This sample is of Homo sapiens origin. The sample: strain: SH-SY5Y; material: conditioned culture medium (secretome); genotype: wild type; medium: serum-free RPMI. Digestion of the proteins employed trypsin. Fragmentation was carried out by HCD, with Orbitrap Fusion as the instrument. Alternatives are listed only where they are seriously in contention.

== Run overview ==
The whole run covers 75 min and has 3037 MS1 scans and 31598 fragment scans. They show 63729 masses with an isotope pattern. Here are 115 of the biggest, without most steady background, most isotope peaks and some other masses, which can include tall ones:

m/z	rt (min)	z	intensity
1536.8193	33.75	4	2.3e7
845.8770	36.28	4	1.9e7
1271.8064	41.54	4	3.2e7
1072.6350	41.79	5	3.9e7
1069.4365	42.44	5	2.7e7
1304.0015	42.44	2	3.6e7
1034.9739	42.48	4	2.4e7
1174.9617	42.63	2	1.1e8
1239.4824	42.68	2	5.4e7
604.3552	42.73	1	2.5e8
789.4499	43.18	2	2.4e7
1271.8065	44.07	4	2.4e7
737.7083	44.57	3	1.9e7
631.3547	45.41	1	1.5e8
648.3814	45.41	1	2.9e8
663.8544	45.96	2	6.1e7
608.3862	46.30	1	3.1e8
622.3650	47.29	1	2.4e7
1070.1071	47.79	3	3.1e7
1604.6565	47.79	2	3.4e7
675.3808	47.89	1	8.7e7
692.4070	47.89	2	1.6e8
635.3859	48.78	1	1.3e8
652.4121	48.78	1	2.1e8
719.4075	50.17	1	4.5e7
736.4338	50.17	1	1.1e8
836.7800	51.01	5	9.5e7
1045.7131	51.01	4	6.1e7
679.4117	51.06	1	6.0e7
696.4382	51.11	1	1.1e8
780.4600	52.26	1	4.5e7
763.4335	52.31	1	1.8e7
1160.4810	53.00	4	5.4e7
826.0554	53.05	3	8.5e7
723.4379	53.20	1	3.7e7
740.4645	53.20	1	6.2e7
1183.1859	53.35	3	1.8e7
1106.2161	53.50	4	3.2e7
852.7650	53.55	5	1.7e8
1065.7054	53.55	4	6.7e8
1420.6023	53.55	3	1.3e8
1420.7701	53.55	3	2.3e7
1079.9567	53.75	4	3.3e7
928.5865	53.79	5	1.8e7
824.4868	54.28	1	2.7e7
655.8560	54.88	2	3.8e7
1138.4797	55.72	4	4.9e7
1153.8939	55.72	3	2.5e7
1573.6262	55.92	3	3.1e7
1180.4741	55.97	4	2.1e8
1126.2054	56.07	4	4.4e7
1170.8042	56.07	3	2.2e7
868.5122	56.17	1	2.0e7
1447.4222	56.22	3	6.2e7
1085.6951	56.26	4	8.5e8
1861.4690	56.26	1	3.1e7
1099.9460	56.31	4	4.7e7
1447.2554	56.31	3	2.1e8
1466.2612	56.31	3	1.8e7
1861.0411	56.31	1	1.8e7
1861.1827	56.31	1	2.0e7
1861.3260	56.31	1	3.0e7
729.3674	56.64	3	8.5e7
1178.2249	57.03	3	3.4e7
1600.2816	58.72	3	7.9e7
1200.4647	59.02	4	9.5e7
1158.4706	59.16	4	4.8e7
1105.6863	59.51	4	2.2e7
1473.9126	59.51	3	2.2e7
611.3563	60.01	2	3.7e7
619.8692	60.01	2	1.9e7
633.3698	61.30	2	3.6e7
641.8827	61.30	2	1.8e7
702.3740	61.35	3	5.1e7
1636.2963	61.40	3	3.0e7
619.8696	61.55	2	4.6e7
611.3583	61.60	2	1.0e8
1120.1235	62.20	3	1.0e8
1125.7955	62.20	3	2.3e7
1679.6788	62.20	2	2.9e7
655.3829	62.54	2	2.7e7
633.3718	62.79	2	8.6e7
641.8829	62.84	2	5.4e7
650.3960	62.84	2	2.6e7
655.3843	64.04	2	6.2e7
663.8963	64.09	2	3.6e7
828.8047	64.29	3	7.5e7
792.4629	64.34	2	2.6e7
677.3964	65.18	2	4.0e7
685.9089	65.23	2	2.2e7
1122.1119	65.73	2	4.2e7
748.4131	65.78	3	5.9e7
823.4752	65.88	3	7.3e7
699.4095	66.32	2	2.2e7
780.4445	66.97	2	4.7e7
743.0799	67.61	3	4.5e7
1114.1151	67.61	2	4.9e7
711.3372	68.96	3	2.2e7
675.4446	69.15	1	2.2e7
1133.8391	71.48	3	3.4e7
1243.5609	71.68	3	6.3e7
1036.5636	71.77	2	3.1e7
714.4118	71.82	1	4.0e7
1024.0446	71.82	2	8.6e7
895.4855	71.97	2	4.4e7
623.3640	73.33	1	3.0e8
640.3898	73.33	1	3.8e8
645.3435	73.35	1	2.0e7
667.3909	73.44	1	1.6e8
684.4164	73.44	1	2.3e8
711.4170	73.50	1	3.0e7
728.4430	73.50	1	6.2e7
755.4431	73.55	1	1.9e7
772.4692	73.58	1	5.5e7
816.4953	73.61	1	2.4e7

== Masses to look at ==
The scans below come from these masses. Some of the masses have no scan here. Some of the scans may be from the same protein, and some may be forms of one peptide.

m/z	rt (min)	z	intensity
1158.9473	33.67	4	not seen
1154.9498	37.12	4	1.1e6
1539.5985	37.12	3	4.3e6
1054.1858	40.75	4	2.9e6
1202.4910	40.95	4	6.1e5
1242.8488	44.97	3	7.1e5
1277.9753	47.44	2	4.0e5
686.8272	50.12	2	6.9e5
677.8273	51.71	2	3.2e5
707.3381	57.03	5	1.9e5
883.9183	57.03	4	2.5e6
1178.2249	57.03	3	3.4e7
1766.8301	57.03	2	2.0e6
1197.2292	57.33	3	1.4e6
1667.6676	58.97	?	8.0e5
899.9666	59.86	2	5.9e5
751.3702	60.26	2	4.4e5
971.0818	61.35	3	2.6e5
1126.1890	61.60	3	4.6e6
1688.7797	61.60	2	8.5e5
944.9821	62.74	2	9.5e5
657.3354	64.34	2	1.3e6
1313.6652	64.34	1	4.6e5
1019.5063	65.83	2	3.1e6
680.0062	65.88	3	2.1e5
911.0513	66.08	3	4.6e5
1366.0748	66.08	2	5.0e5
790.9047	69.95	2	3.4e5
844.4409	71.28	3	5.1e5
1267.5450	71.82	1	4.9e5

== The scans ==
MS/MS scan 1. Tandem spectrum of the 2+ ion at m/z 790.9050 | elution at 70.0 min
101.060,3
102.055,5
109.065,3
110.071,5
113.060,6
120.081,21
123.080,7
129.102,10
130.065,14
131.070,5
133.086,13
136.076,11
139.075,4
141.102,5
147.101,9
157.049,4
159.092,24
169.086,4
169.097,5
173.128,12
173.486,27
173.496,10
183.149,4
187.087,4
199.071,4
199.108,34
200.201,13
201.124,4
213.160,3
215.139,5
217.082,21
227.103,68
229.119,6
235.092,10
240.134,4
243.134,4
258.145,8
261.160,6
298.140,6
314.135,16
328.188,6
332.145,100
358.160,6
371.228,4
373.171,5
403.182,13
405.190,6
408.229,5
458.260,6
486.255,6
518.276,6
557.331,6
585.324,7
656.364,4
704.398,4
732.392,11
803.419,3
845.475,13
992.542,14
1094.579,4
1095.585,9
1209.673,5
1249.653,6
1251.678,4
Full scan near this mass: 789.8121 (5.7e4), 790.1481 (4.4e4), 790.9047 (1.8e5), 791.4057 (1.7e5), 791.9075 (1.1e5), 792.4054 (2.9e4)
Labelled peaks: 332.145 = y3, 227.103 = int(PE), 199.108 = int(PE-CO), 159.092 = imm W, 120.081 = imm F, 217.082 = y2-H2O, 314.135 = y3-H2O, 992.542 = b8, 845.475 = b7, 403.182 = y4, 732.392 = b6, 235.092 = y2, 258.145 = b2, 585.324 = b5, 1249.653 = b10, 486.255 = b4, 358.160 = int(EDL), 261.160 = int(FI), 298.140 = int(APE), 328.188 = int(DLV), 405.190 = int(FWA), 518.276 = int(IFWA), 557.331 = a5, 458.260 = a4, 229.119 = int(DL), 169.097 = int(AP), 373.171 = b3, 141.102 = int(AP-CO), 408.229 = int(FIF), 102.055 = imm E, 240.134 = b2-H2O, 201.124 = int(DL-CO), 704.398 = a6, 213.160 = int(LV)
Ranked matches:
1. KEDLVFIFWAPES, probability 99%

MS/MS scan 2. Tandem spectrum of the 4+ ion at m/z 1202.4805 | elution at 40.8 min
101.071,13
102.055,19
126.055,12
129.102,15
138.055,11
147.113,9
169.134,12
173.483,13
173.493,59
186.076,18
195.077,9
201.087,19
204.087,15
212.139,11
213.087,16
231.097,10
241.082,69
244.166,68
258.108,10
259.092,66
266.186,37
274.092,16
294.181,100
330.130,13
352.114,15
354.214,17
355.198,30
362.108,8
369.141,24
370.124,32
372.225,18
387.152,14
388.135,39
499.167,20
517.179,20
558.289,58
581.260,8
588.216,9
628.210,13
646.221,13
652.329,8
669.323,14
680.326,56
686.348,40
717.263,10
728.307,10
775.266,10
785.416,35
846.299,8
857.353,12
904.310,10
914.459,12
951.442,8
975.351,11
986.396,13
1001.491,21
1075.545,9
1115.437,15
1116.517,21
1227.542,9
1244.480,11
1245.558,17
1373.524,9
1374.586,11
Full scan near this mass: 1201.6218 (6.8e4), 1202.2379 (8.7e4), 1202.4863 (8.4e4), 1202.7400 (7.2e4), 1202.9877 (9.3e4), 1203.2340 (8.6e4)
Labelled peaks: 241.082 = b2-H2O, 259.092 = b2, 388.135 = b3, 370.124 = b3-H2O, 355.198 = int(KEP), 499.167 = b4-H2O, 517.179 = b4, 102.055 = a1, 646.221 = b5, 628.210 = b5-H2O, 101.071 = imm Q, 231.097 = a2, 775.266 = b6
Ranked matches:
1. EEEEEEDDDDDSKEPKSSAQLLEDWGM[Oxidation]EDIDHVFSEEDYR picked at isotope +1, probability 35%
2. EEEEEEDDDDDSKEPKSSAQ[Deamidated]LLEDWGM[Oxidation]EDIDHVFSEEDYR, probability 20%
The 1 Da shift has two readings: isotope or deamidation.

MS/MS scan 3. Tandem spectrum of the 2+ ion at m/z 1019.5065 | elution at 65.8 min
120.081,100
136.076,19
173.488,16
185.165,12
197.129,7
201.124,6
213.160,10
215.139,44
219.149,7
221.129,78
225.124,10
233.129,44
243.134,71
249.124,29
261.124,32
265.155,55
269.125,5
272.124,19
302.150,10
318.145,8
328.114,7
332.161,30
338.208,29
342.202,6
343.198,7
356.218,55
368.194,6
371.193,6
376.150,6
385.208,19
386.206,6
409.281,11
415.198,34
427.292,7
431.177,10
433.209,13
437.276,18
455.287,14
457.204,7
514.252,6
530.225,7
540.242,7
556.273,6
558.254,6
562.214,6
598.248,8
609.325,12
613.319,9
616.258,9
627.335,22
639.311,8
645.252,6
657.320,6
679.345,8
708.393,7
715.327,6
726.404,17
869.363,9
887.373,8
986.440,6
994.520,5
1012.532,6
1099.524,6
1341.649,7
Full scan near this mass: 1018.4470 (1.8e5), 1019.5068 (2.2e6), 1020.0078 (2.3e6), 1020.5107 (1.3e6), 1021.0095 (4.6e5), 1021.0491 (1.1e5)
Labelled peaks: 120.081 = imm F, 221.129 = int(TF-CO), 243.134 = b2, 265.155 = y2, 356.218 = b3, 233.129 = int(PY-CO), 215.139 = a2, 261.124 = int(PY), 332.161 = int(PYA), 338.208 = b3-H2O, 249.124 = int(TF), 627.335 = b6, 272.124 = int(VGD), 136.076 = imm Y, 385.208 = int(LVGD), 437.276 = b4-H2O, 726.404 = b7, 455.287 = b4, 433.209 = int(PYAT), 609.325 = b6-H2O, 185.165 = int(LV-CO), 431.177 = int(TVDD), 225.124 = b2-H2O, 213.160 = int(LV), 679.345 = y6-H2O, 1341.649 = b13, 328.114 = int(DDP), 708.393 = b7-H2O, 427.292 = a4, 1012.532 = b10, 376.150 = int(DPY), 371.193 = int(VGDV), 386.206 = int(VGQT), 201.124 = int(TV), 994.520 = b10-H2O
Ranked matches:
1. EILVGDVGQTVDDPYATFV, probability 90%

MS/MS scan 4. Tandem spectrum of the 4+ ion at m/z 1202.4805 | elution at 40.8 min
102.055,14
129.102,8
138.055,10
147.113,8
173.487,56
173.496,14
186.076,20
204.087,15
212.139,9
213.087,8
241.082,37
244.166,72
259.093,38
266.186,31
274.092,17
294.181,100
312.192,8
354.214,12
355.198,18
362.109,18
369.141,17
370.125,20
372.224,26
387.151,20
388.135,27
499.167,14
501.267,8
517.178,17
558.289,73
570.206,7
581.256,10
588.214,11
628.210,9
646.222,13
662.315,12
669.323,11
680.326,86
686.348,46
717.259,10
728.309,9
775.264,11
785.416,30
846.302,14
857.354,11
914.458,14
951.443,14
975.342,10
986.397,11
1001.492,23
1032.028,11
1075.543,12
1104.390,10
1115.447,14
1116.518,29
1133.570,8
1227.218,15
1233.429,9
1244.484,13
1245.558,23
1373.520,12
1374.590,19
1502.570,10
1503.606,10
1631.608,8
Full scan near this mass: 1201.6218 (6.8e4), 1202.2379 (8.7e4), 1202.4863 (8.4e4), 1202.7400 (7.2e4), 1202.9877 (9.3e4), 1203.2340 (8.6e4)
Labelled peaks: 259.093 = b2, 241.082 = b2-H2O, 388.135 = b3, 370.125 = b3-H2O, 517.178 = b4, 499.167 = b4-H2O, 102.055 = a1, 646.222 = b5, 775.264 = b6, 1503.606 = b26++, 628.210 = b5-H2O
Ranked matches:
1. EEEEEEDDDDDSKEPKSSAQLLEDWGM[Oxidation]EDIDHVFSEEDYR picked at isotope +1, probability 40%
2. EEEEEEDDDDDSKEPKSSAQ[Deamidated]LLEDWGM[Oxidation]EDIDHVFSEEDYR, probability 15%
The 1 Da shift has two readings: isotope or deamidation.

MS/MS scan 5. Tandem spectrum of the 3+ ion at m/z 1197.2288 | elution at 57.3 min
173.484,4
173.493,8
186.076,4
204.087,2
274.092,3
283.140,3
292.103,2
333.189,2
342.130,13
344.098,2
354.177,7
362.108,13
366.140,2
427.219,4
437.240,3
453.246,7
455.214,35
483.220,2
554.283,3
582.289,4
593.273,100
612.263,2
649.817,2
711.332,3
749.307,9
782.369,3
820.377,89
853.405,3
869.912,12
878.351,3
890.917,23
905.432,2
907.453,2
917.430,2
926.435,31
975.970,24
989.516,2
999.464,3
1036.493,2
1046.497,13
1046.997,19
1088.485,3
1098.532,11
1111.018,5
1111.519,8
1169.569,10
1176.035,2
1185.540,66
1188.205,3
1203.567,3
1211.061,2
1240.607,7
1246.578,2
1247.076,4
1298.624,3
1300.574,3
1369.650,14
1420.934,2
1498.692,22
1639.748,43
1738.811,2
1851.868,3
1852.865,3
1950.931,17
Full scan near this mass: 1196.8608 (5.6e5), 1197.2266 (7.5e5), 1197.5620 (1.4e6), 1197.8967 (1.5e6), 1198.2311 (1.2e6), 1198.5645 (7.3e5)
Labelled peaks: 593.273 = y11++, 820.377 = y15++, 1185.540 = y11, 1639.748 = y15, 455.214 = int(PDEI), 1498.692 = b14, 1046.997 = y20++ iso1, 1950.931 = b19, 1369.650 = b13, 1046.497 = y20++, 342.130 = int(PDE), 869.912 = y16++, 1098.532 = b10, 1169.569 = b11, 749.307 = y7, 1111.519 = y21++ iso1, 1240.607 = b12, 354.177 = int(PNAA), 453.246 = int(PNAAV), 1111.018 = y21++, 1247.076 = y24++ iso1, 1852.865 = b18 iso1, 437.240 = int(EIPP), 999.464 = b9, 1088.485 = y10, 878.351 = y8, 1851.868 = b18, 1298.624 = y12, 283.140 = int(PNA), 905.432 = y17++, 649.817 = y12++, 1738.811 = y16, 1246.578 = y24++, 1211.061 = y23++, 333.189 = y3
Ranked matches:
1. LGLGIDE[Carbamidomethyl]DEVAAEEPNAAVPDEIPPLEGDEDASR, probability 10%
2. LGLGID[Carbamidomethyl]EDEVAAEEPNAAVPDEIPPLEGDEDASR, probability 10%
3. LGLGIDED[Carbamidomethyl]EVAAEEPNAAVPDEIPPLEGDEDASR, probability 10%
4. [Carbamidomethyl]-LGLGIDEDEVAAEEPNAAVPDEIPPLEGDEDASR, probability 5%
Too few site-determining ions to place the modification firmly.

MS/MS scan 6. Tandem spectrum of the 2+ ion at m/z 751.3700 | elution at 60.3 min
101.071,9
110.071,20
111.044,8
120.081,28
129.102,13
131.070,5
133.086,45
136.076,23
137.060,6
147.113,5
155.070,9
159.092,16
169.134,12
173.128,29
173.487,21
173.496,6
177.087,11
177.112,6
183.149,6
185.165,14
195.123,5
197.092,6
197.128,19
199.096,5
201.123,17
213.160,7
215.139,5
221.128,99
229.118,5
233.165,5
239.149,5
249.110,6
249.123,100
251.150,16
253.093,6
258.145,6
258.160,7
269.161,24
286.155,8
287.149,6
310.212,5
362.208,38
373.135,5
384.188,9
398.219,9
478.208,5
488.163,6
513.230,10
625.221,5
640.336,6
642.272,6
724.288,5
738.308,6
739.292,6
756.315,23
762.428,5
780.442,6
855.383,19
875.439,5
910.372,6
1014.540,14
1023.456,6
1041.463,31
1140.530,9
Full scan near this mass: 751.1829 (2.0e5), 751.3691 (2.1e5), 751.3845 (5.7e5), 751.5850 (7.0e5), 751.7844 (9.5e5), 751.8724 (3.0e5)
Labelled peaks: 249.123 = b2, 221.128 = a2, 362.208 = b3, 1041.463 = y8, 120.081 = imm F, 269.161 = y2, 756.315 = y6, 110.071 = imm H, 855.383 = y7, 159.092 = imm W, 251.150 = y2-H2O, 185.165 = int(LV-CO), 513.230 = y4, 1140.530 = y9, 384.188 = y3, 286.155 = int(VW), 213.160 = int(LV), 258.160 = int(VW-CO), 642.272 = y5, 253.093 = int(DH), 488.163 = int(NEED), 739.292 = y6-NH3, 738.308 = y6-H2O, 1023.456 = y8-H2O, 373.135 = int(NEE)
Ranked matches:
1. TFLVWVNEEDHL, probability 99%

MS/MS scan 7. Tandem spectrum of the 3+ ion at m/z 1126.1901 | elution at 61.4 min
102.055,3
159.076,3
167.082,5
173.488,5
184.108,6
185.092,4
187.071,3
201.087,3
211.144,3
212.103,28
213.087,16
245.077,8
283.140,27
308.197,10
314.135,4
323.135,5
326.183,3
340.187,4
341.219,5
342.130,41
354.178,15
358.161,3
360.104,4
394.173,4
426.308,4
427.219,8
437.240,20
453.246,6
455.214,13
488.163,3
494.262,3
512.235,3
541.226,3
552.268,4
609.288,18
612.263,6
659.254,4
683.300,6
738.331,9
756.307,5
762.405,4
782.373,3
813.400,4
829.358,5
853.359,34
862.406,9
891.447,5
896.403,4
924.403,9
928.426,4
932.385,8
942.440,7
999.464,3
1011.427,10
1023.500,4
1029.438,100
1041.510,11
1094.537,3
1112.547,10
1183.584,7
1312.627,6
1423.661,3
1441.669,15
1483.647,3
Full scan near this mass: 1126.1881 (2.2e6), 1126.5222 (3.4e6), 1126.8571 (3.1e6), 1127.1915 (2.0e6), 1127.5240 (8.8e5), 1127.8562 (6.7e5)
Labelled peaks: 1029.438 = y10, 342.130 = int(PDE), 283.140 = int(PNA), 437.240 = int(EIPP), 609.288 = int(PPLEGD), 354.178 = int(PNAA), 1441.669 = b14, 455.214 = int(PDEI), 1041.510 = b10, 1011.427 = y10-H2O, 1112.547 = b11, 308.197 = int(IPP), 932.385 = y9, 1183.584 = b12, 942.440 = b9, 453.246 = int(PNAAV), 1312.627 = b13, 341.219 = b4, 813.400 = b8, 340.187 = int(EIP), 360.104 = int(DED), 1023.500 = b10-H2O, 552.268 = int(PDEIP), 1483.647 = y14, 494.262 = int(PPLEG), 159.076 = y2-H2O, 512.235 = int(PLEGD), 102.055 = imm E, 1423.661 = b14-H2O, 1094.537 = b11-H2O, 358.161 = int(IDE)
Ranked matches:
1. LGLGIDEDEVAAEEPNAAVPDEIPPLEGDEDAS, probability 90%

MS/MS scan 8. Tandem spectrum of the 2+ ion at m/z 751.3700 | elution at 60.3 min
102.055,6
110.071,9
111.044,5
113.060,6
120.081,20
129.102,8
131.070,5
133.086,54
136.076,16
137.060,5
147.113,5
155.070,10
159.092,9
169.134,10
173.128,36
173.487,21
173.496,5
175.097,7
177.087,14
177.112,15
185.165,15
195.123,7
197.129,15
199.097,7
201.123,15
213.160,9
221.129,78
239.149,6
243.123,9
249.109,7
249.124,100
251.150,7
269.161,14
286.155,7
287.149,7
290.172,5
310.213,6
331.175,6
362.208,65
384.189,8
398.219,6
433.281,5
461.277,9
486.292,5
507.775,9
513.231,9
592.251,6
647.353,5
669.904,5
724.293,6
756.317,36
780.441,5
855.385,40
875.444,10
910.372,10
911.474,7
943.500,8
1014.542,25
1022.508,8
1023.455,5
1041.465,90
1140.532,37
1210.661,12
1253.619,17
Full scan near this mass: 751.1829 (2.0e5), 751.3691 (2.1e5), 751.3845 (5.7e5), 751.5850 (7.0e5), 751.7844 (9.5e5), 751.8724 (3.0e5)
Same precursor as scan 6 and at about the same time. Recurring here: scan 6's b3, y2, y3, y4, y6, y7, y8 and y9.
Labelled peaks: 249.124 = b2, 1041.465 = y8, 221.129 = a2, 362.208 = b3, 855.385 = y7, 1140.532 = y9, 756.317 = y6, 120.081 = imm F, 1253.619 = y10, 185.165 = int(LV-CO), 269.161 = y2, 159.092 = imm W, 461.277 = b4, 513.231 = y4, 110.071 = imm H, 213.160 = int(LV), 384.189 = y3, 286.155 = int(VW), 251.150 = y2-H2O, 102.055 = imm E, 1023.455 = y8-H2O, 433.281 = a4, 647.353 = b5
Ranked matches:
1. TFLVWVNEEDHL, probability 99%

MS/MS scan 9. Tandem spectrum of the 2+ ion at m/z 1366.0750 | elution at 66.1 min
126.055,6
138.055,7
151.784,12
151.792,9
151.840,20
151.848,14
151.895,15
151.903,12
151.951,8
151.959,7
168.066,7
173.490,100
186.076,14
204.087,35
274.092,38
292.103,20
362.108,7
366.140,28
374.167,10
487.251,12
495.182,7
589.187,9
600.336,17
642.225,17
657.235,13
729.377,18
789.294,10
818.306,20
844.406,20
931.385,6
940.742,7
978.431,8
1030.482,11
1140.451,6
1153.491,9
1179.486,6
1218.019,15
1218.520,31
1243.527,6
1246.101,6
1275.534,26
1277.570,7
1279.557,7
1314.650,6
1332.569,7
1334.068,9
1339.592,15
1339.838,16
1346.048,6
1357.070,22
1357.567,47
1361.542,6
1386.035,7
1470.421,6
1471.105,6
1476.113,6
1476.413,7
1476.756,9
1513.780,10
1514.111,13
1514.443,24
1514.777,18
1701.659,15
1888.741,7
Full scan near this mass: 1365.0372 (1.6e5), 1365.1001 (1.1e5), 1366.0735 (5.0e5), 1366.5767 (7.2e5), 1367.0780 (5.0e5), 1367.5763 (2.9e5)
Labelled peaks: 1357.567 = parent-NH3++, 1218.520 = b21++ iso1, 1275.534 = b22++, 1357.070 = parent-H2O++, 844.406 = b8, 729.377 = b7, 600.336 = b6, 642.225 = y5, 1701.659 = y14, 1218.019 = b21++, 487.251 = b5, 1030.482 = b9, 374.167 = b4, 789.294 = y6, 1153.491 = b20++, 1334.068 = parent-CH4SO++, 1243.527 = y20++, 1179.486 = y19++, 1140.451 = y9
Ranked matches:
1. SSAQLLEDWGM[Oxidation]EDIDHVFSEEDY, probability 99%

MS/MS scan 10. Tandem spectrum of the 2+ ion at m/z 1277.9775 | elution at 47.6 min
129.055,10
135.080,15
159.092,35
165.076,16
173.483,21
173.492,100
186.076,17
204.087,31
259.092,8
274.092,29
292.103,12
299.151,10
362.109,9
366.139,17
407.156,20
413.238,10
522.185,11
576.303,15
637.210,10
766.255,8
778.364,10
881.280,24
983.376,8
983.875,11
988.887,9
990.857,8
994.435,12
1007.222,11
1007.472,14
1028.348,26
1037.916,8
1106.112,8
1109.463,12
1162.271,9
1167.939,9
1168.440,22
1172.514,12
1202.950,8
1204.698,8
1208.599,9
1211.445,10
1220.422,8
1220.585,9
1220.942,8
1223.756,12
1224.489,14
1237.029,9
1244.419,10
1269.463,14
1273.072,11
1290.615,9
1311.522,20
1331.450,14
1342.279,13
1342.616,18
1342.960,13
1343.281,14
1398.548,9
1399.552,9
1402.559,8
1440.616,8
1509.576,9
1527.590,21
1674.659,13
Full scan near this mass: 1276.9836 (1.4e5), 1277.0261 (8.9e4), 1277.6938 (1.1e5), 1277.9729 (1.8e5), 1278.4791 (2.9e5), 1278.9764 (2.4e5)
Labelled peaks: 159.092 = imm W, 1028.348 = y8, 881.280 = y7, 1527.590 = b14, 407.156 = y3, 1311.522 = b12, 576.303 = b5, 1224.489 = b11, 1331.450 = y11, 1269.463 = parent-NH3++, 1674.659 = b15, 994.435 = b9, 1109.463 = b10, 522.185 = y4, 637.210 = y5, 778.364 = b7, 413.238 = b4, 1244.419 = y10, 1399.552 = b13 iso1, 1398.548 = b13, 1509.576 = b14-H2O, 766.255 = y6
Ranked matches:
1. IAVEYSDSEDDSSEFDEDDWSD, probability 99%

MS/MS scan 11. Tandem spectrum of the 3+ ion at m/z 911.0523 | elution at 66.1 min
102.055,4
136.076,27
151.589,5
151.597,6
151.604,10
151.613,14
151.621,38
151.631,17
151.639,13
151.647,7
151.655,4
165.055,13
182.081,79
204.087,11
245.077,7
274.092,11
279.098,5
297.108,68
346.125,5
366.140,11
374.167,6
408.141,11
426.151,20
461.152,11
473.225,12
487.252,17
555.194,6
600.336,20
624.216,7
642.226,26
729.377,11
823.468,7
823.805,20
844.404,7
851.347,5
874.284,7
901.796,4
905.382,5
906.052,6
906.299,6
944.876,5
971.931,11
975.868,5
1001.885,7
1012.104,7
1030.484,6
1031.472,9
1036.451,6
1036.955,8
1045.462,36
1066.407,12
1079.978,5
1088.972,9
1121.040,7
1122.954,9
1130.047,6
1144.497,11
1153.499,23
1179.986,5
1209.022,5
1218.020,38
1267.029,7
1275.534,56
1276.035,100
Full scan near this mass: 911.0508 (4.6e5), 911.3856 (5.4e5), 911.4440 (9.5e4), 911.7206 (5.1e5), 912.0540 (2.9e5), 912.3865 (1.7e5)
The same neutral mass as scan 9, in a different charge state and at about the same time. The peaks in common include that scan's b6, b7, b8, b9, b20++, b21++, b22++ and y5.
Labelled peaks: 1276.035 = b22++ iso1, 182.081 = y1, 297.108 = y2, 1275.534 = b22++, 1218.020 = b21++, 1045.462 = b18++, 136.076 = imm Y, 642.226 = y5, 1153.499 = b20++, 600.336 = b6, 426.151 = y3, 487.252 = b5, 1066.407 = y17++, 971.931 = b17++, 729.377 = b7, 408.141 = y3-H2O, 461.152 = int(SEED), 1144.497 = b20-H2O++, 1088.972 = b19++, 1122.954 = y18++, 1036.955 = b18-NH3++, 844.404 = b8, 624.216 = y5-H2O, 1267.029 = b22-NH3++, 245.077 = int(ED), 1001.885 = y16++, 374.167 = b4, 1030.484 = b9, 555.194 = y4, 1036.451 = b18-H2O++, 346.125 = int(SEE), 1079.978 = b19-H2O++, 279.098 = y2-H2O, 1209.022 = b21-H2O++, 905.382 = parent-NH3+++, 102.055 = imm E
Ranked matches:
1. SSAQLLEDWGM[Oxidation]EDIDHVFSEEDY, probability 98%

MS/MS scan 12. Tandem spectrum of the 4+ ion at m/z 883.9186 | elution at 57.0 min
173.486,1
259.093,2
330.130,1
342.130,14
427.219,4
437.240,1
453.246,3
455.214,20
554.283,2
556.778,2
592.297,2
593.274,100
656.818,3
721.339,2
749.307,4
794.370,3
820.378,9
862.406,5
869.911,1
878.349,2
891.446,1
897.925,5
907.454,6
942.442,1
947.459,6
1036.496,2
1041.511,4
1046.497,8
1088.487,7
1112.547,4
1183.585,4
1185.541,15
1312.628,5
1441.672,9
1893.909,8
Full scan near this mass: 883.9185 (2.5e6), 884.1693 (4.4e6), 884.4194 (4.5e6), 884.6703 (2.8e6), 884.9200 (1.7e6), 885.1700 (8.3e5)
Relative to scan 7, this peptide measures about 156.10 Da heavier. The peaks in common include scan 7's b9, b10, b11, b12, b13 and b14. Moved by the same mass: scan 7's y9 to 1088.487 (y10 here), y10 to 1185.541 (y11 here).
Labelled peaks: 593.274 = y11++, 455.214 = int(PDEI), 1185.541 = y11, 342.130 = int(PDE), 820.378 = y15++, 1441.672 = b14, 1046.497 = y20++, 1893.909 = b19, 1088.487 = y10, 1312.628 = b13, 1041.511 = b10, 1112.547 = b11, 749.307 = y7, 1183.585 = b12, 453.246 = int(PNAAV), 878.349 = y8, 259.093 = int(EE), 869.911 = y16++, 437.240 = int(EIPP), 330.130 = int(AEE), 942.442 = b9
Ranked matches:
1. LGLGIDEDEVAAEEPNAAVPDEIPPLEGDEDASR, probability 90%

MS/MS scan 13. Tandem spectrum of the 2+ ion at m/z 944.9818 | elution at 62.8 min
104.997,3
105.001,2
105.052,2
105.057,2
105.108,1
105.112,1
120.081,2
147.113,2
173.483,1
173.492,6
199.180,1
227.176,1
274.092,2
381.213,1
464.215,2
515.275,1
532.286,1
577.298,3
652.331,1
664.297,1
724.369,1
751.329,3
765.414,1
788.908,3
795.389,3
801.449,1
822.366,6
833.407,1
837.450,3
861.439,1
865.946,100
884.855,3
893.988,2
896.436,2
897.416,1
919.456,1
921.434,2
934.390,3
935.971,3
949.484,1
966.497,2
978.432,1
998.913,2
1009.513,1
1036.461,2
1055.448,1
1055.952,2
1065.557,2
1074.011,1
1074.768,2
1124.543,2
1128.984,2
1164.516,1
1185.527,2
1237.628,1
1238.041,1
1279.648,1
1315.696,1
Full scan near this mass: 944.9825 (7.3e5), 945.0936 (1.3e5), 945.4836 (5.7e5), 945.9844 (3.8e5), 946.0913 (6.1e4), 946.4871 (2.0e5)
Labelled peaks: 865.946 = y16++, 788.908 = y14++, 935.971 = parent-H2O++, 795.389 = y7, 120.081 = imm F, 896.436 = y8, 1124.543 = y10, 147.113 = y1, 1237.628 = y11, 1009.513 = y9, 381.213 = y3, 765.414 = b8, 652.331 = b7
Ranked matches:
1. SAPGPLELDLTGDLESFK, probability 99%

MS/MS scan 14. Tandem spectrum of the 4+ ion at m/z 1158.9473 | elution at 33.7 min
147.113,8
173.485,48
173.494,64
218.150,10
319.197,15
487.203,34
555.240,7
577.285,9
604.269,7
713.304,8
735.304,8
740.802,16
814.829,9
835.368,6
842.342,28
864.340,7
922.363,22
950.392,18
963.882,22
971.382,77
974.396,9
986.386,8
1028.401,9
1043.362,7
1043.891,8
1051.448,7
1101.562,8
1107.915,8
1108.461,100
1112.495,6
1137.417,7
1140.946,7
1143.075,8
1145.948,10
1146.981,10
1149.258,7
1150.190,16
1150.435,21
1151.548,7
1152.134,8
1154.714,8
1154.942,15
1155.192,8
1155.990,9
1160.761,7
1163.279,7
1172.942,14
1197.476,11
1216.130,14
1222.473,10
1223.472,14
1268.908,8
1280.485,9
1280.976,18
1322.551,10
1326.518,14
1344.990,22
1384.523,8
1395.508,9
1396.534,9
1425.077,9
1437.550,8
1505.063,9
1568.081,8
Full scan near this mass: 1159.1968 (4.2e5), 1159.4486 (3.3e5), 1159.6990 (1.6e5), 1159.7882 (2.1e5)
Labelled peaks: 1108.461 = y10, 971.382 = b8, 487.203 = b4, 842.342 = b7, 1344.990 = y23++, 1280.976 = y22++ iso1, 950.392 = y8, 319.197 = y3, 1326.518 = b11, 1197.476 = b10, 218.150 = y2, 1322.551 = y12, 1395.508 = y24++, 577.285 = y5, 1280.485 = y22++, 147.113 = y1, 1568.081 = y27++, 1437.550 = y25-NH3++, 1043.891 = y18++, 713.304 = b6, 986.386 = y17++, 735.304 = y13++, 1107.915 = y19++, 604.269 = y11++, 1051.448 = y9, 864.340 = y15++, 835.368 = y7
Ranked matches:
1. VEEEPEEEPEETAEDTTEDTEQDEDEEM[Oxidation]DVGTDEEEETAK, probability 99%

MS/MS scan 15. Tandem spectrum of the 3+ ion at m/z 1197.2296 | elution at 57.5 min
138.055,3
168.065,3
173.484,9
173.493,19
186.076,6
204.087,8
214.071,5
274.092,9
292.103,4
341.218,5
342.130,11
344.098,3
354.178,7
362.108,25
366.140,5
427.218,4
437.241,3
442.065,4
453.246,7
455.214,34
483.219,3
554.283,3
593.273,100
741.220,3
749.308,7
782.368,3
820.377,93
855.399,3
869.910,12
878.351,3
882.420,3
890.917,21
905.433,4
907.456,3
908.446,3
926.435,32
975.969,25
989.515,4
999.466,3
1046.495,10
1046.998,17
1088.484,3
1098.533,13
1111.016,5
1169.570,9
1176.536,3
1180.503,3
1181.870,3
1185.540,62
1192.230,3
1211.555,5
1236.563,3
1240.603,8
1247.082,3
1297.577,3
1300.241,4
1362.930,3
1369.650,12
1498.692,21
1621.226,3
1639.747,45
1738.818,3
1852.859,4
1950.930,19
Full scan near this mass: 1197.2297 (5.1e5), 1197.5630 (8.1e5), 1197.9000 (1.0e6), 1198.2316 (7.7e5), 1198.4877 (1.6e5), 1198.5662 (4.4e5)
Labelled peaks: 593.273 = y11++, 820.377 = y15++, 1185.540 = y11, 1639.747 = y15, 455.214 = int(PDEI), 1498.692 = b14, 1950.930 = b19, 1046.998 = y20++ iso1, 1098.533 = b10, 869.910 = y16++, 1369.650 = b13, 342.130 = int(PDE), 1046.495 = y20++, 1169.570 = b11, 1240.603 = b12, 453.246 = int(PNAAV), 354.178 = int(PNAA), 749.308 = y7, 1111.016 = y21++, 341.218 = b3, 905.433 = y17++, 999.466 = b9, 1088.484 = y10, 1738.818 = y16, 878.351 = y8, 437.241 = int(EIPP)
Ranked matches:
1. [Carbamidomethyl]-LGLGIDEDEVAAEEPNAAVPDEIPPLEGDEDASR, probability 20%
2. LGLGIDE[Carbamidomethyl]DEVAAEEPNAAVPDEIPPLEGDEDASR, probability 5%
3. LGLGID[Carbamidomethyl]EDEVAAEEPNAAVPDEIPPLEGDEDASR, probability 5%
4. LGLGIDEDE[Carbamidomethyl]VAAEEPNAAVPDEIPPLEGDEDASR, probability 5%
Too few site-determining ions to place the modification firmly.

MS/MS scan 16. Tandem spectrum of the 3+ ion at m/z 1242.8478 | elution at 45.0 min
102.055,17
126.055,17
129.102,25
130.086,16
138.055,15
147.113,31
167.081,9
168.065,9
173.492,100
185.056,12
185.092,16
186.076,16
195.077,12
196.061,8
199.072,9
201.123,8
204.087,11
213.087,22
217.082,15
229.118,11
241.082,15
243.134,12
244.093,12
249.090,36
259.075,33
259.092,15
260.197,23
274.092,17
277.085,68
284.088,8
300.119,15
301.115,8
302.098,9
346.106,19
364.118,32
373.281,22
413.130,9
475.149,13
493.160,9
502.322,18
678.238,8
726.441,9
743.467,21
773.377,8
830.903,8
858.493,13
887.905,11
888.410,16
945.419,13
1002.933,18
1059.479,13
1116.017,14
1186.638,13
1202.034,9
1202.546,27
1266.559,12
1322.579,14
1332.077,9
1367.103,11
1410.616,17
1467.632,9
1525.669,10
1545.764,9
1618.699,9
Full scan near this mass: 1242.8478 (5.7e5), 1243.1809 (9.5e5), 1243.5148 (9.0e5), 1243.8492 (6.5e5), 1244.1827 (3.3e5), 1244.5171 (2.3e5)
Labelled peaks: 277.085 = b2, 249.090 = a2, 259.075 = b2-H2O, 364.118 = b3, 147.113 = y1, 129.102 = y1-H2O, 260.197 = y2, 213.087 = b2-CH4SO, 373.281 = y3, 743.467 = y6, 346.106 = b3-H2O, 1002.933 = y17++, 502.322 = y4, 102.055 = imm E, 130.086 = y1-NH3, 888.410 = y15++ iso1, 241.082 = int(EE-H2O), 300.119 = b3-CH4SO, 259.092 = int(EE), 217.082 = int(ES), 1322.579 = y23-NH3++, 1116.017 = y19++, 858.493 = y7, 1059.479 = y18++, 475.149 = b4-H2O, 1186.638 = y10, 945.419 = y16++, 244.093 = int(NE), 1266.559 = y22++, 243.134 = int(LE), 229.118 = int(DL), 887.905 = y15++, 493.160 = b4, 199.072 = int(ES-H2O), 302.098 = int(ADD), 1467.632 = y26++, 726.441 = y6-NH3, 1202.034 = y21++, 201.123 = int(DL-CO), 301.115 = int(GGAD), 678.238 = b7
Ranked matches:
1. M[Oxidation]ESEGGADDSAEEGDLLDDDDNEDRGDDQLELIK, probability 99%

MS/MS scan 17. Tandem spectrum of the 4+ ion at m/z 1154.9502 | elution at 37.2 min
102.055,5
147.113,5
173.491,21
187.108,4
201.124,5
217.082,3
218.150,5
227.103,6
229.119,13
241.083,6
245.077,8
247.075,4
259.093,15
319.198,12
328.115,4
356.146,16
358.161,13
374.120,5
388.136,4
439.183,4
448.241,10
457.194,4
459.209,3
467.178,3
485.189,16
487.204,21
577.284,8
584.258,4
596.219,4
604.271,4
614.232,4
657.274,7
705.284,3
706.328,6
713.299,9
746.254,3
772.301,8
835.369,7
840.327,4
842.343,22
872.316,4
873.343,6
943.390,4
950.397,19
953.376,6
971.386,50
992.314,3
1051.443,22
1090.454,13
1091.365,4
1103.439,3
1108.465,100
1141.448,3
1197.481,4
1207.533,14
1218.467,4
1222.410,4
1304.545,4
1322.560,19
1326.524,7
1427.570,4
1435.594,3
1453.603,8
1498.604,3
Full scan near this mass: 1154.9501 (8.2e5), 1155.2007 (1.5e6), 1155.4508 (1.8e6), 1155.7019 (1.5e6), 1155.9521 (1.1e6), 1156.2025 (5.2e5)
Against scan 14, the neutral mass is about 15.99 Da lighter. Shared peaks include scan 14's y3, y5, y7, y8, y9, y10, y11++ and y12.
Labelled peaks: 1108.465 = y10, 971.386 = b8, 1051.443 = y9, 842.343 = b7, 487.204 = b4, 1322.560 = y12, 950.397 = y8, 485.189 = int(EEEP), 356.146 = int(EEP), 259.093 = int(EE), 1207.533 = y11, 1090.454 = y10-H2O, 229.119 = b2, 358.161 = b3, 319.198 = y3, 448.241 = y4, 713.299 = b6, 1453.603 = y13, 577.284 = y5, 245.077 = int(ED), 1326.524 = b11, 657.274 = int(PEETAE), 835.369 = y7, 706.328 = y6, 241.083 = int(EE-H2O), 227.103 = int(EP), 953.376 = b8-H2O, 147.113 = y1, 218.150 = y2, 374.120 = int(EDE), 201.124 = a2, 102.055 = imm E, 604.271 = y11++, 1197.481 = b10, 584.258 = b5, 388.136 = int(EEE), 1427.570 = b12, 943.390 = a8, 457.194 = int(PEET), 247.075 = int(MD), 1304.545 = y12-H2O, 459.209 = a4, 1435.594 = y13-H2O, 217.082 = int(DT), 1498.604 = b13
Ranked matches:
1. VEEEPEEEPEETAEDTTEDTEQDEDEEMDVGTDEEEETAK, probability 99%

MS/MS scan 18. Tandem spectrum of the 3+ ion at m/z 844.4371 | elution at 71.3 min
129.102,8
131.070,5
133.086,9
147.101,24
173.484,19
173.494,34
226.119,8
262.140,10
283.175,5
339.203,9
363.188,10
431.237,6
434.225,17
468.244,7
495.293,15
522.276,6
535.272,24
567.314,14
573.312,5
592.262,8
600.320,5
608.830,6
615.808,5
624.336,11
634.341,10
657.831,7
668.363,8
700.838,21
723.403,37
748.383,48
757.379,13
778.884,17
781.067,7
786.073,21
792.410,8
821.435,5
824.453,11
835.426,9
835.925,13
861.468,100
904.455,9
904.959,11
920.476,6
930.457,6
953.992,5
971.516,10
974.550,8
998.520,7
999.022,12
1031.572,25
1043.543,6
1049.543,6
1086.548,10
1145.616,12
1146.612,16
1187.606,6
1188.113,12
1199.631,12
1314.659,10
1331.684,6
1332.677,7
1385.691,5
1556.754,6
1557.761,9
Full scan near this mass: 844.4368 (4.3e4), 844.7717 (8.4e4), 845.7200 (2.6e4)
Labelled peaks: 861.468 = y8, 748.383 = y7, 723.403 = b7, 1031.572 = y10, 535.272 = y5, 434.225 = y4, 1146.612 = y11 iso1, 495.293 = b5, 567.314 = int(PQIEV), 1199.631 = b11, 1188.113 = y22++ iso1, 1145.616 = y11, 624.336 = b6, 904.959 = y17++ iso1, 824.453 = b8, 1086.548 = b10, 363.188 = y3, 971.516 = b9, 262.140 = y2, 1314.659 = b12, 634.341 = y6, 904.455 = y17++, 339.203 = int(PQI), 1557.761 = b15 iso1, 974.550 = y9, 129.102 = a2, 668.363 = int(PQIEVT), 226.119 = int(PQ), 657.831 = y13-NH3++, 468.244 = int(PQIE), 1332.677 = y13 iso1, 1331.684 = y13, 608.830 = y12++, 1187.606 = y22++, 1556.754 = b15, 431.237 = y8++, 953.992 = y18++, 1385.691 = b13, 600.320 = y12-NH3++, 573.312 = y11++
Ranked matches:
1. GVPQIEVTFDIDANGILNVTATDK picked at isotope +1, probability 90%

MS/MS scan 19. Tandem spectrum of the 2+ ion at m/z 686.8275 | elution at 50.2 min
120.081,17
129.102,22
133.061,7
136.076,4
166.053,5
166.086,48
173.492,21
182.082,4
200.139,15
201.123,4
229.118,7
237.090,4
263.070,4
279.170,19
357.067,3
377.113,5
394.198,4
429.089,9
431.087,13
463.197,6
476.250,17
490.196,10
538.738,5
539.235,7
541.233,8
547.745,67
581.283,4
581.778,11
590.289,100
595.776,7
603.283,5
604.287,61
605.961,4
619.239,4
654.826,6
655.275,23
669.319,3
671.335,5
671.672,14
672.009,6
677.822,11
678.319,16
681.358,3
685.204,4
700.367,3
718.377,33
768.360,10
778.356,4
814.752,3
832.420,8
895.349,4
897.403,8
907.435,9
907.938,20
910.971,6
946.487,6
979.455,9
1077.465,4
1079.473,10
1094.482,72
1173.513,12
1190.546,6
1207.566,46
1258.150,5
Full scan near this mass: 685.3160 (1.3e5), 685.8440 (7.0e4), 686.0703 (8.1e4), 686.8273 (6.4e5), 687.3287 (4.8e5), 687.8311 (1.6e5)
Labelled peaks: 1094.482 = b9, 547.745 = b9++, 604.287 = b10++, 166.086 = y1, 1207.566 = b10, 718.377 = b6, 655.275 = y5, 279.170 = y2, 120.081 = imm F, 476.250 = b4, 678.319 = parent-NH3++, 200.139 = b2, 1173.513 = y9, 677.822 = parent-H2O++, 768.360 = y6, 490.196 = int(LNM[Oxidation]D), 979.455 = b8, 541.233 = y4, 832.420 = b7, 897.403 = y7, 595.776 = b10-NH3++, 539.235 = b9-NH3++, 229.118 = int(DL), 654.826 = parent-CH4SO++, 1190.546 = b10-NH3, 538.738 = b9-H2O++, 377.113 = int(NM[Oxidation]D), 201.123 = int(DL-CO), 394.198 = y3, 263.070 = int(M[Oxidation]D), 1077.465 = b9-NH3, 700.367 = b6-H2O
Ranked matches:
1. AKFEELNM[Oxidation]DLF, probability 99%

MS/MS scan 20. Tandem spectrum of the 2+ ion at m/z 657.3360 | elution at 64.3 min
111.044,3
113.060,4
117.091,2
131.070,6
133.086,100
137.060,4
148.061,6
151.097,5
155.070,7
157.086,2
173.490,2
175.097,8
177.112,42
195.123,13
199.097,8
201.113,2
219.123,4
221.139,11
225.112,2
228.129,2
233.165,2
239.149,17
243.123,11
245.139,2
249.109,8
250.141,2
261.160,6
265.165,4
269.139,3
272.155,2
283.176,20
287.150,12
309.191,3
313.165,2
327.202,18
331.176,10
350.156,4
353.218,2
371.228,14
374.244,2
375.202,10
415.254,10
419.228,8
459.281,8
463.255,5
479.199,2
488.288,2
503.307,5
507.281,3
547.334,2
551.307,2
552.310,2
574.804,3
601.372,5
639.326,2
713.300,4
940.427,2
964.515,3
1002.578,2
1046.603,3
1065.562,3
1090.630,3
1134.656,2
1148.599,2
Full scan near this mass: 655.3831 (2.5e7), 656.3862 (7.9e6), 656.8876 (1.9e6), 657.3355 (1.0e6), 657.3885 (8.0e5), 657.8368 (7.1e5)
Labelled peaks: 249.109 = y2, 148.061 = y1, 261.160 = b2, 601.372 = b6, 713.300 = y6, 350.156 = y3, 1065.562 = b10, 964.515 = b9, 233.165 = a2, 374.244 = b3, 940.427 = y9, 488.288 = b5, 479.199 = y4, 1148.599 = b11-H2O
Ranked matches:
1. LFIGGLSFETTE, probability 90%

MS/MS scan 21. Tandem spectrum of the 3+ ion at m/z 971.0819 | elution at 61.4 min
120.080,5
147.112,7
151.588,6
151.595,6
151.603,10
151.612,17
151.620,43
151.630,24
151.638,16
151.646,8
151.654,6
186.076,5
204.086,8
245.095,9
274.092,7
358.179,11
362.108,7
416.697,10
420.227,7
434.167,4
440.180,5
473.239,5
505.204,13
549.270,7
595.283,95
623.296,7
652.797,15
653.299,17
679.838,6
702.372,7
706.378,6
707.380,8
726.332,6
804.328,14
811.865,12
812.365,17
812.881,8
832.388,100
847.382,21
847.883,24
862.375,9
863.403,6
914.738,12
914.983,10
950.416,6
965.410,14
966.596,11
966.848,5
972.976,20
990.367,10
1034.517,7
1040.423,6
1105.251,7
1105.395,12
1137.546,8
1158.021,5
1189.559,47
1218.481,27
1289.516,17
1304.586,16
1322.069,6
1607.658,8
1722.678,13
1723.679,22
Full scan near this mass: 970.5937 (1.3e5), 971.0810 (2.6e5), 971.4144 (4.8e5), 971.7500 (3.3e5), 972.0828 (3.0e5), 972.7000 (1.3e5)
Labelled peaks: 832.388 = y7, 595.283 = y10++, 1189.559 = y10, 1218.481 = b9, 847.883 = y15++ iso1, 1723.679 = b14 iso1, 847.382 = y15++, 812.365 = y14++ iso1, 1289.516 = b10, 653.299 = y11++ iso1, 1304.586 = y11, 652.797 = y11++, 965.410 = parent-NH3+++, 1722.678 = b14, 1105.395 = b8, 811.865 = y14++, 358.179 = int(PM[Oxidation]I), 416.697 = y7++, 990.367 = b7, 245.095 = int(PM[Oxidation]), 1607.658 = b13, 420.227 = y3, 549.270 = y4, 147.112 = y1, 726.332 = y12++, 473.239 = y8++, 120.080 = imm F, 440.180 = b3, 434.167 = int(GNFD)
Ranked matches:
1. EFYQC[Carbamidomethyl]DFDIAGNFDPM[Oxidation]IPDAEC[Carbamidomethyl]LK, probability 99%

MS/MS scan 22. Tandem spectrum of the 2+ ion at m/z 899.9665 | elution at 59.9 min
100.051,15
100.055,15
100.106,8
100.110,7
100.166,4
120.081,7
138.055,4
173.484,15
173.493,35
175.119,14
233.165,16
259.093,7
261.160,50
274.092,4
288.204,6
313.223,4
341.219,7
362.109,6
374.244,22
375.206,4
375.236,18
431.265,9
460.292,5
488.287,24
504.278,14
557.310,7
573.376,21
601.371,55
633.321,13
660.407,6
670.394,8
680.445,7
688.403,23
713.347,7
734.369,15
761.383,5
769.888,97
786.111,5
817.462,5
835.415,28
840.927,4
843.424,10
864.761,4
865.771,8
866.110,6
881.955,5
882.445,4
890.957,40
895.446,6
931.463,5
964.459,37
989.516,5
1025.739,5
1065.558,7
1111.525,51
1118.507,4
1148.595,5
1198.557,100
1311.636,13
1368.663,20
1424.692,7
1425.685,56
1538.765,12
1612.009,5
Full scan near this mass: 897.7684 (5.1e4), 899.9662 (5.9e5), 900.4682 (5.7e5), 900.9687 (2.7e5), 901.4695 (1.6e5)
Relative to scan 20, this peptide measures about 485.26 Da heavier. The peaks in common include scan 20's b2, b3, b5, b6 and b10. Shifted by that mass: that scan's y1 to 633.321 (y5 here), y2 to 734.369 (y6 here), y3 to 835.415 (y7 here), y4 to 964.459 (y8 here), y6 to 1198.557 (y10 here).
Labelled peaks: 1198.557 = y10, 769.888 = y14++, 1425.685 = y13, 601.371 = b6, 1111.525 = y9, 261.160 = b2, 890.957 = parent-H2O++, 964.459 = y8, 835.415 = y7, 488.287 = b5, 688.403 = b7, 374.244 = b3, 573.376 = a6, 1368.663 = y12, 375.236 = y3, 233.165 = a2, 734.369 = y6, 504.278 = y4, 175.119 = y1, 1311.636 = y11, 633.321 = y5, 1538.765 = y14, 843.424 = y15++, 431.265 = b4, 670.394 = b7-H2O, 120.081 = imm F, 1065.558 = b10, 341.219 = int(IGGL), 713.347 = y13++, 1424.692 = b13, 259.093 = int(EE), 660.407 = a7, 288.204 = y2, 817.462 = b8-H2O, 1148.595 = b11-H2O, 460.292 = a5
Ranked matches:
1. LFIGGLSFETTEESLR, probability 99%

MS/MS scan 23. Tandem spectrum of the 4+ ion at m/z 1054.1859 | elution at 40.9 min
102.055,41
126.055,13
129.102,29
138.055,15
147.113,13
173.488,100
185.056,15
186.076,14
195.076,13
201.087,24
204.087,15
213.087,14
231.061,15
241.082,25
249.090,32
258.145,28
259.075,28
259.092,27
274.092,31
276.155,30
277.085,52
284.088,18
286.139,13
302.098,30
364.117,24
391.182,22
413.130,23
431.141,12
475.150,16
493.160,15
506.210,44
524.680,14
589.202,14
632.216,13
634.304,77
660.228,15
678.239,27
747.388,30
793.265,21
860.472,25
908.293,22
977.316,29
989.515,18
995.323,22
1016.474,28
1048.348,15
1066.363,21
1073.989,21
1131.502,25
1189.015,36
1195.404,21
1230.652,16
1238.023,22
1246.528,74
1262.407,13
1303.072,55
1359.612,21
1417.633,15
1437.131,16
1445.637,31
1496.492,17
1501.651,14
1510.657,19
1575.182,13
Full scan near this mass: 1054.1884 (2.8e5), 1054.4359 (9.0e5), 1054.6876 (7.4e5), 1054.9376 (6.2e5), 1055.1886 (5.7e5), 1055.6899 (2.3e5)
Compared with scan 16, the neutral mass is about 487.19 Da heavier. The peaks in common include that scan's b2, b3, b4, b7 and y1. Moved by the same mass, divided by the ion's charge: scan 16's y2 to 747.388 (y6 here), y3 to 860.472 (y7 here), y4 to 989.515 (y8 here), y6 to 1230.652 (y10 here), y15++ to 1131.502 (y19++ here).
Labelled peaks: 634.304 = y5, 1246.528 = y21++, 1303.072 = y22++, 277.085 = b2, 506.210 = y4, 102.055 = imm E, 1189.015 = y20++, 249.090 = a2, 1445.637 = y25++, 747.388 = y6, 276.155 = y2, 302.098 = int(ADD), 129.102 = y1-H2O, 977.316 = b10-H2O, 1016.474 = y17++, 258.145 = y2-H2O, 259.075 = b2-H2O, 678.239 = b7, 259.092 = int(EE), 241.082 = int(EE-H2O), 1131.502 = y19++, 860.472 = y7, 364.117 = b3, 201.087 = int(AE), 391.182 = y3, 908.293 = b9, 1238.023 = y21-NH3++, 995.323 = b10, 1073.989 = y18++, 1195.404 = b12, 1066.363 = b11, 793.265 = b8, 1359.612 = y23++, 989.515 = y8, 1496.492 = b15, 475.150 = b4-H2O, 1230.652 = y10, 1437.131 = y25-NH3++, 231.061 = int(DD), 1048.348 = b11-H2O, 493.160 = b4, 660.228 = b7-H2O, 213.087 = b2-CH4SO, 1501.651 = y26-NH3++, 286.139 = int(GDL), 147.113 = y1, 431.141 = int(EEGD)
Ranked matches:
1. M[Oxidation]ESEGGADDSAEEGDLLDDDDNEDRGDDQLELIKDDEK, probability 99%

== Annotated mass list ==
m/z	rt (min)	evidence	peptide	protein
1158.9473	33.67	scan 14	VEEEPEEEPEETAEDTTEDTEQDEDEEM[Oxidation]DVGTDEEEETAK	HSP90B1
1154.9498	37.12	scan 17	VEEEPEEEPEETAEDTTEDTEQDEDEEMDVGTDEEEETAK	HSP90B1
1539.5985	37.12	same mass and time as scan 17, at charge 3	VEEEPEEEPEETAEDTTEDTEQDEDEEMDVGTDEEEETAK	HSP90B1
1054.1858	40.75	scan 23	M[Oxidation]ESEGGADDSAEEGDLLDDDDNEDRGDDQLELIKDDEK	HNRNPC
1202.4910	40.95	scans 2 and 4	EEEEEEDDDDDSKEPKSSAQLLEDWGM[Oxidation]EDIDHVFSEEDYR picked at isotope +1 (only a guess)	CHD4, if the peptide is right
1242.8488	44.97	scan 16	M[Oxidation]ESEGGADDSAEEGDLLDDDDNEDRGDDQLELIK	HNRNPC
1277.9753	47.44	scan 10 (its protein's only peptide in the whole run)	IAVEYSDSEDDSSEFDEDDWSD	WASF2 (rests on one peptide)
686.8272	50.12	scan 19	AKFEELNM[Oxidation]DLF	HSPA5
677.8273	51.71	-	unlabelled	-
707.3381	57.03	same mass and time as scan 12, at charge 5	LGLGIDEDEVAAEEPNAAVPDEIPPLEGDEDASR	HSP90AB1
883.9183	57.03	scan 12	LGLGIDEDEVAAEEPNAAVPDEIPPLEGDEDASR	HSP90AB1
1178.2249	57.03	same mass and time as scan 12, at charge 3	LGLGIDEDEVAAEEPNAAVPDEIPPLEGDEDASR	HSP90AB1
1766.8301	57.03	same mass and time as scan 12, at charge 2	LGLGIDEDEVAAEEPNAAVPDEIPPLEGDEDASR	HSP90AB1
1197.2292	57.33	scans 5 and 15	[Carbamidomethyl]-LGLGIDEDEVAAEEPNAAVPDEIPPLEGDEDASR (only a guess)	HSP90AB1, if the peptide is right
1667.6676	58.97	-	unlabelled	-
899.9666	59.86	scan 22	LFIGGLSFETTEESLR	HNRNPA2B1
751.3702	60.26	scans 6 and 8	TFLVWVNEEDHL	CKB
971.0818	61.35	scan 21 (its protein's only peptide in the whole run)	EFYQC[Carbamidomethyl]DFDIAGNFDPM[Oxidation]IPDAEC[Carbamidomethyl]LK	HARS1 (rests on one peptide)
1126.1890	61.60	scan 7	LGLGIDEDEVAAEEPNAAVPDEIPPLEGDEDAS	HSP90AB1
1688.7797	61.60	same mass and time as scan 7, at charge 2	LGLGIDEDEVAAEEPNAAVPDEIPPLEGDEDAS	HSP90AB1
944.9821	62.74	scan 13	SAPGPLELDLTGDLESFK	ARHGDIA
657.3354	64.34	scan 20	LFIGGLSFETTE	HNRNPA2B1
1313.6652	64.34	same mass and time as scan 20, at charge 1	LFIGGLSFETTE	HNRNPA2B1
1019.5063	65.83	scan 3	EILVGDVGQTVDDPYATFV	CFL1
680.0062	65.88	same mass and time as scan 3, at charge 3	EILVGDVGQTVDDPYATFV	CFL1
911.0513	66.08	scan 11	SSAQLLEDWGM[Oxidation]EDIDHVFSEEDY	CHD4
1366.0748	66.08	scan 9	SSAQLLEDWGM[Oxidation]EDIDHVFSEEDY	CHD4
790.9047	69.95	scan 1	KEDLVFIFWAPES	CFL1 (or a close relative)
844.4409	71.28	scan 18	GVPQIEVTFDIDANGILNVTATDK picked at isotope +1	HSPA1A (or a close relative)
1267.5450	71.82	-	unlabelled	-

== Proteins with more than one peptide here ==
- Scans 1 and 3: 2 peptides of Cofilin-1 (CFL1, P23528). These scans cover residues 54-72 and 96-108 of its 166 residues. 1 of the peptides could also come from a close relative.
- Scans 7 and 12: 2 peptides of Heat shock protein HSP 90-beta (HSP90AB1, P08238). These scans cover residues 686-719 of its 724 residues. Scans 5 and 15 may belong here too.
- Scans 16 and 23: 2 peptides of Heterogeneous nuclear ribonucleoproteins C1/C2 (HNRNPC, P07910). These scans cover residues 251-288 of its 306 residues.
- Scans 20 and 22: 2 peptides of Heterogeneous nuclear ribonucleoproteins A2/B1 (HNRNPA2B1, P22626). These scans cover residues 23-38 of its 353 residues.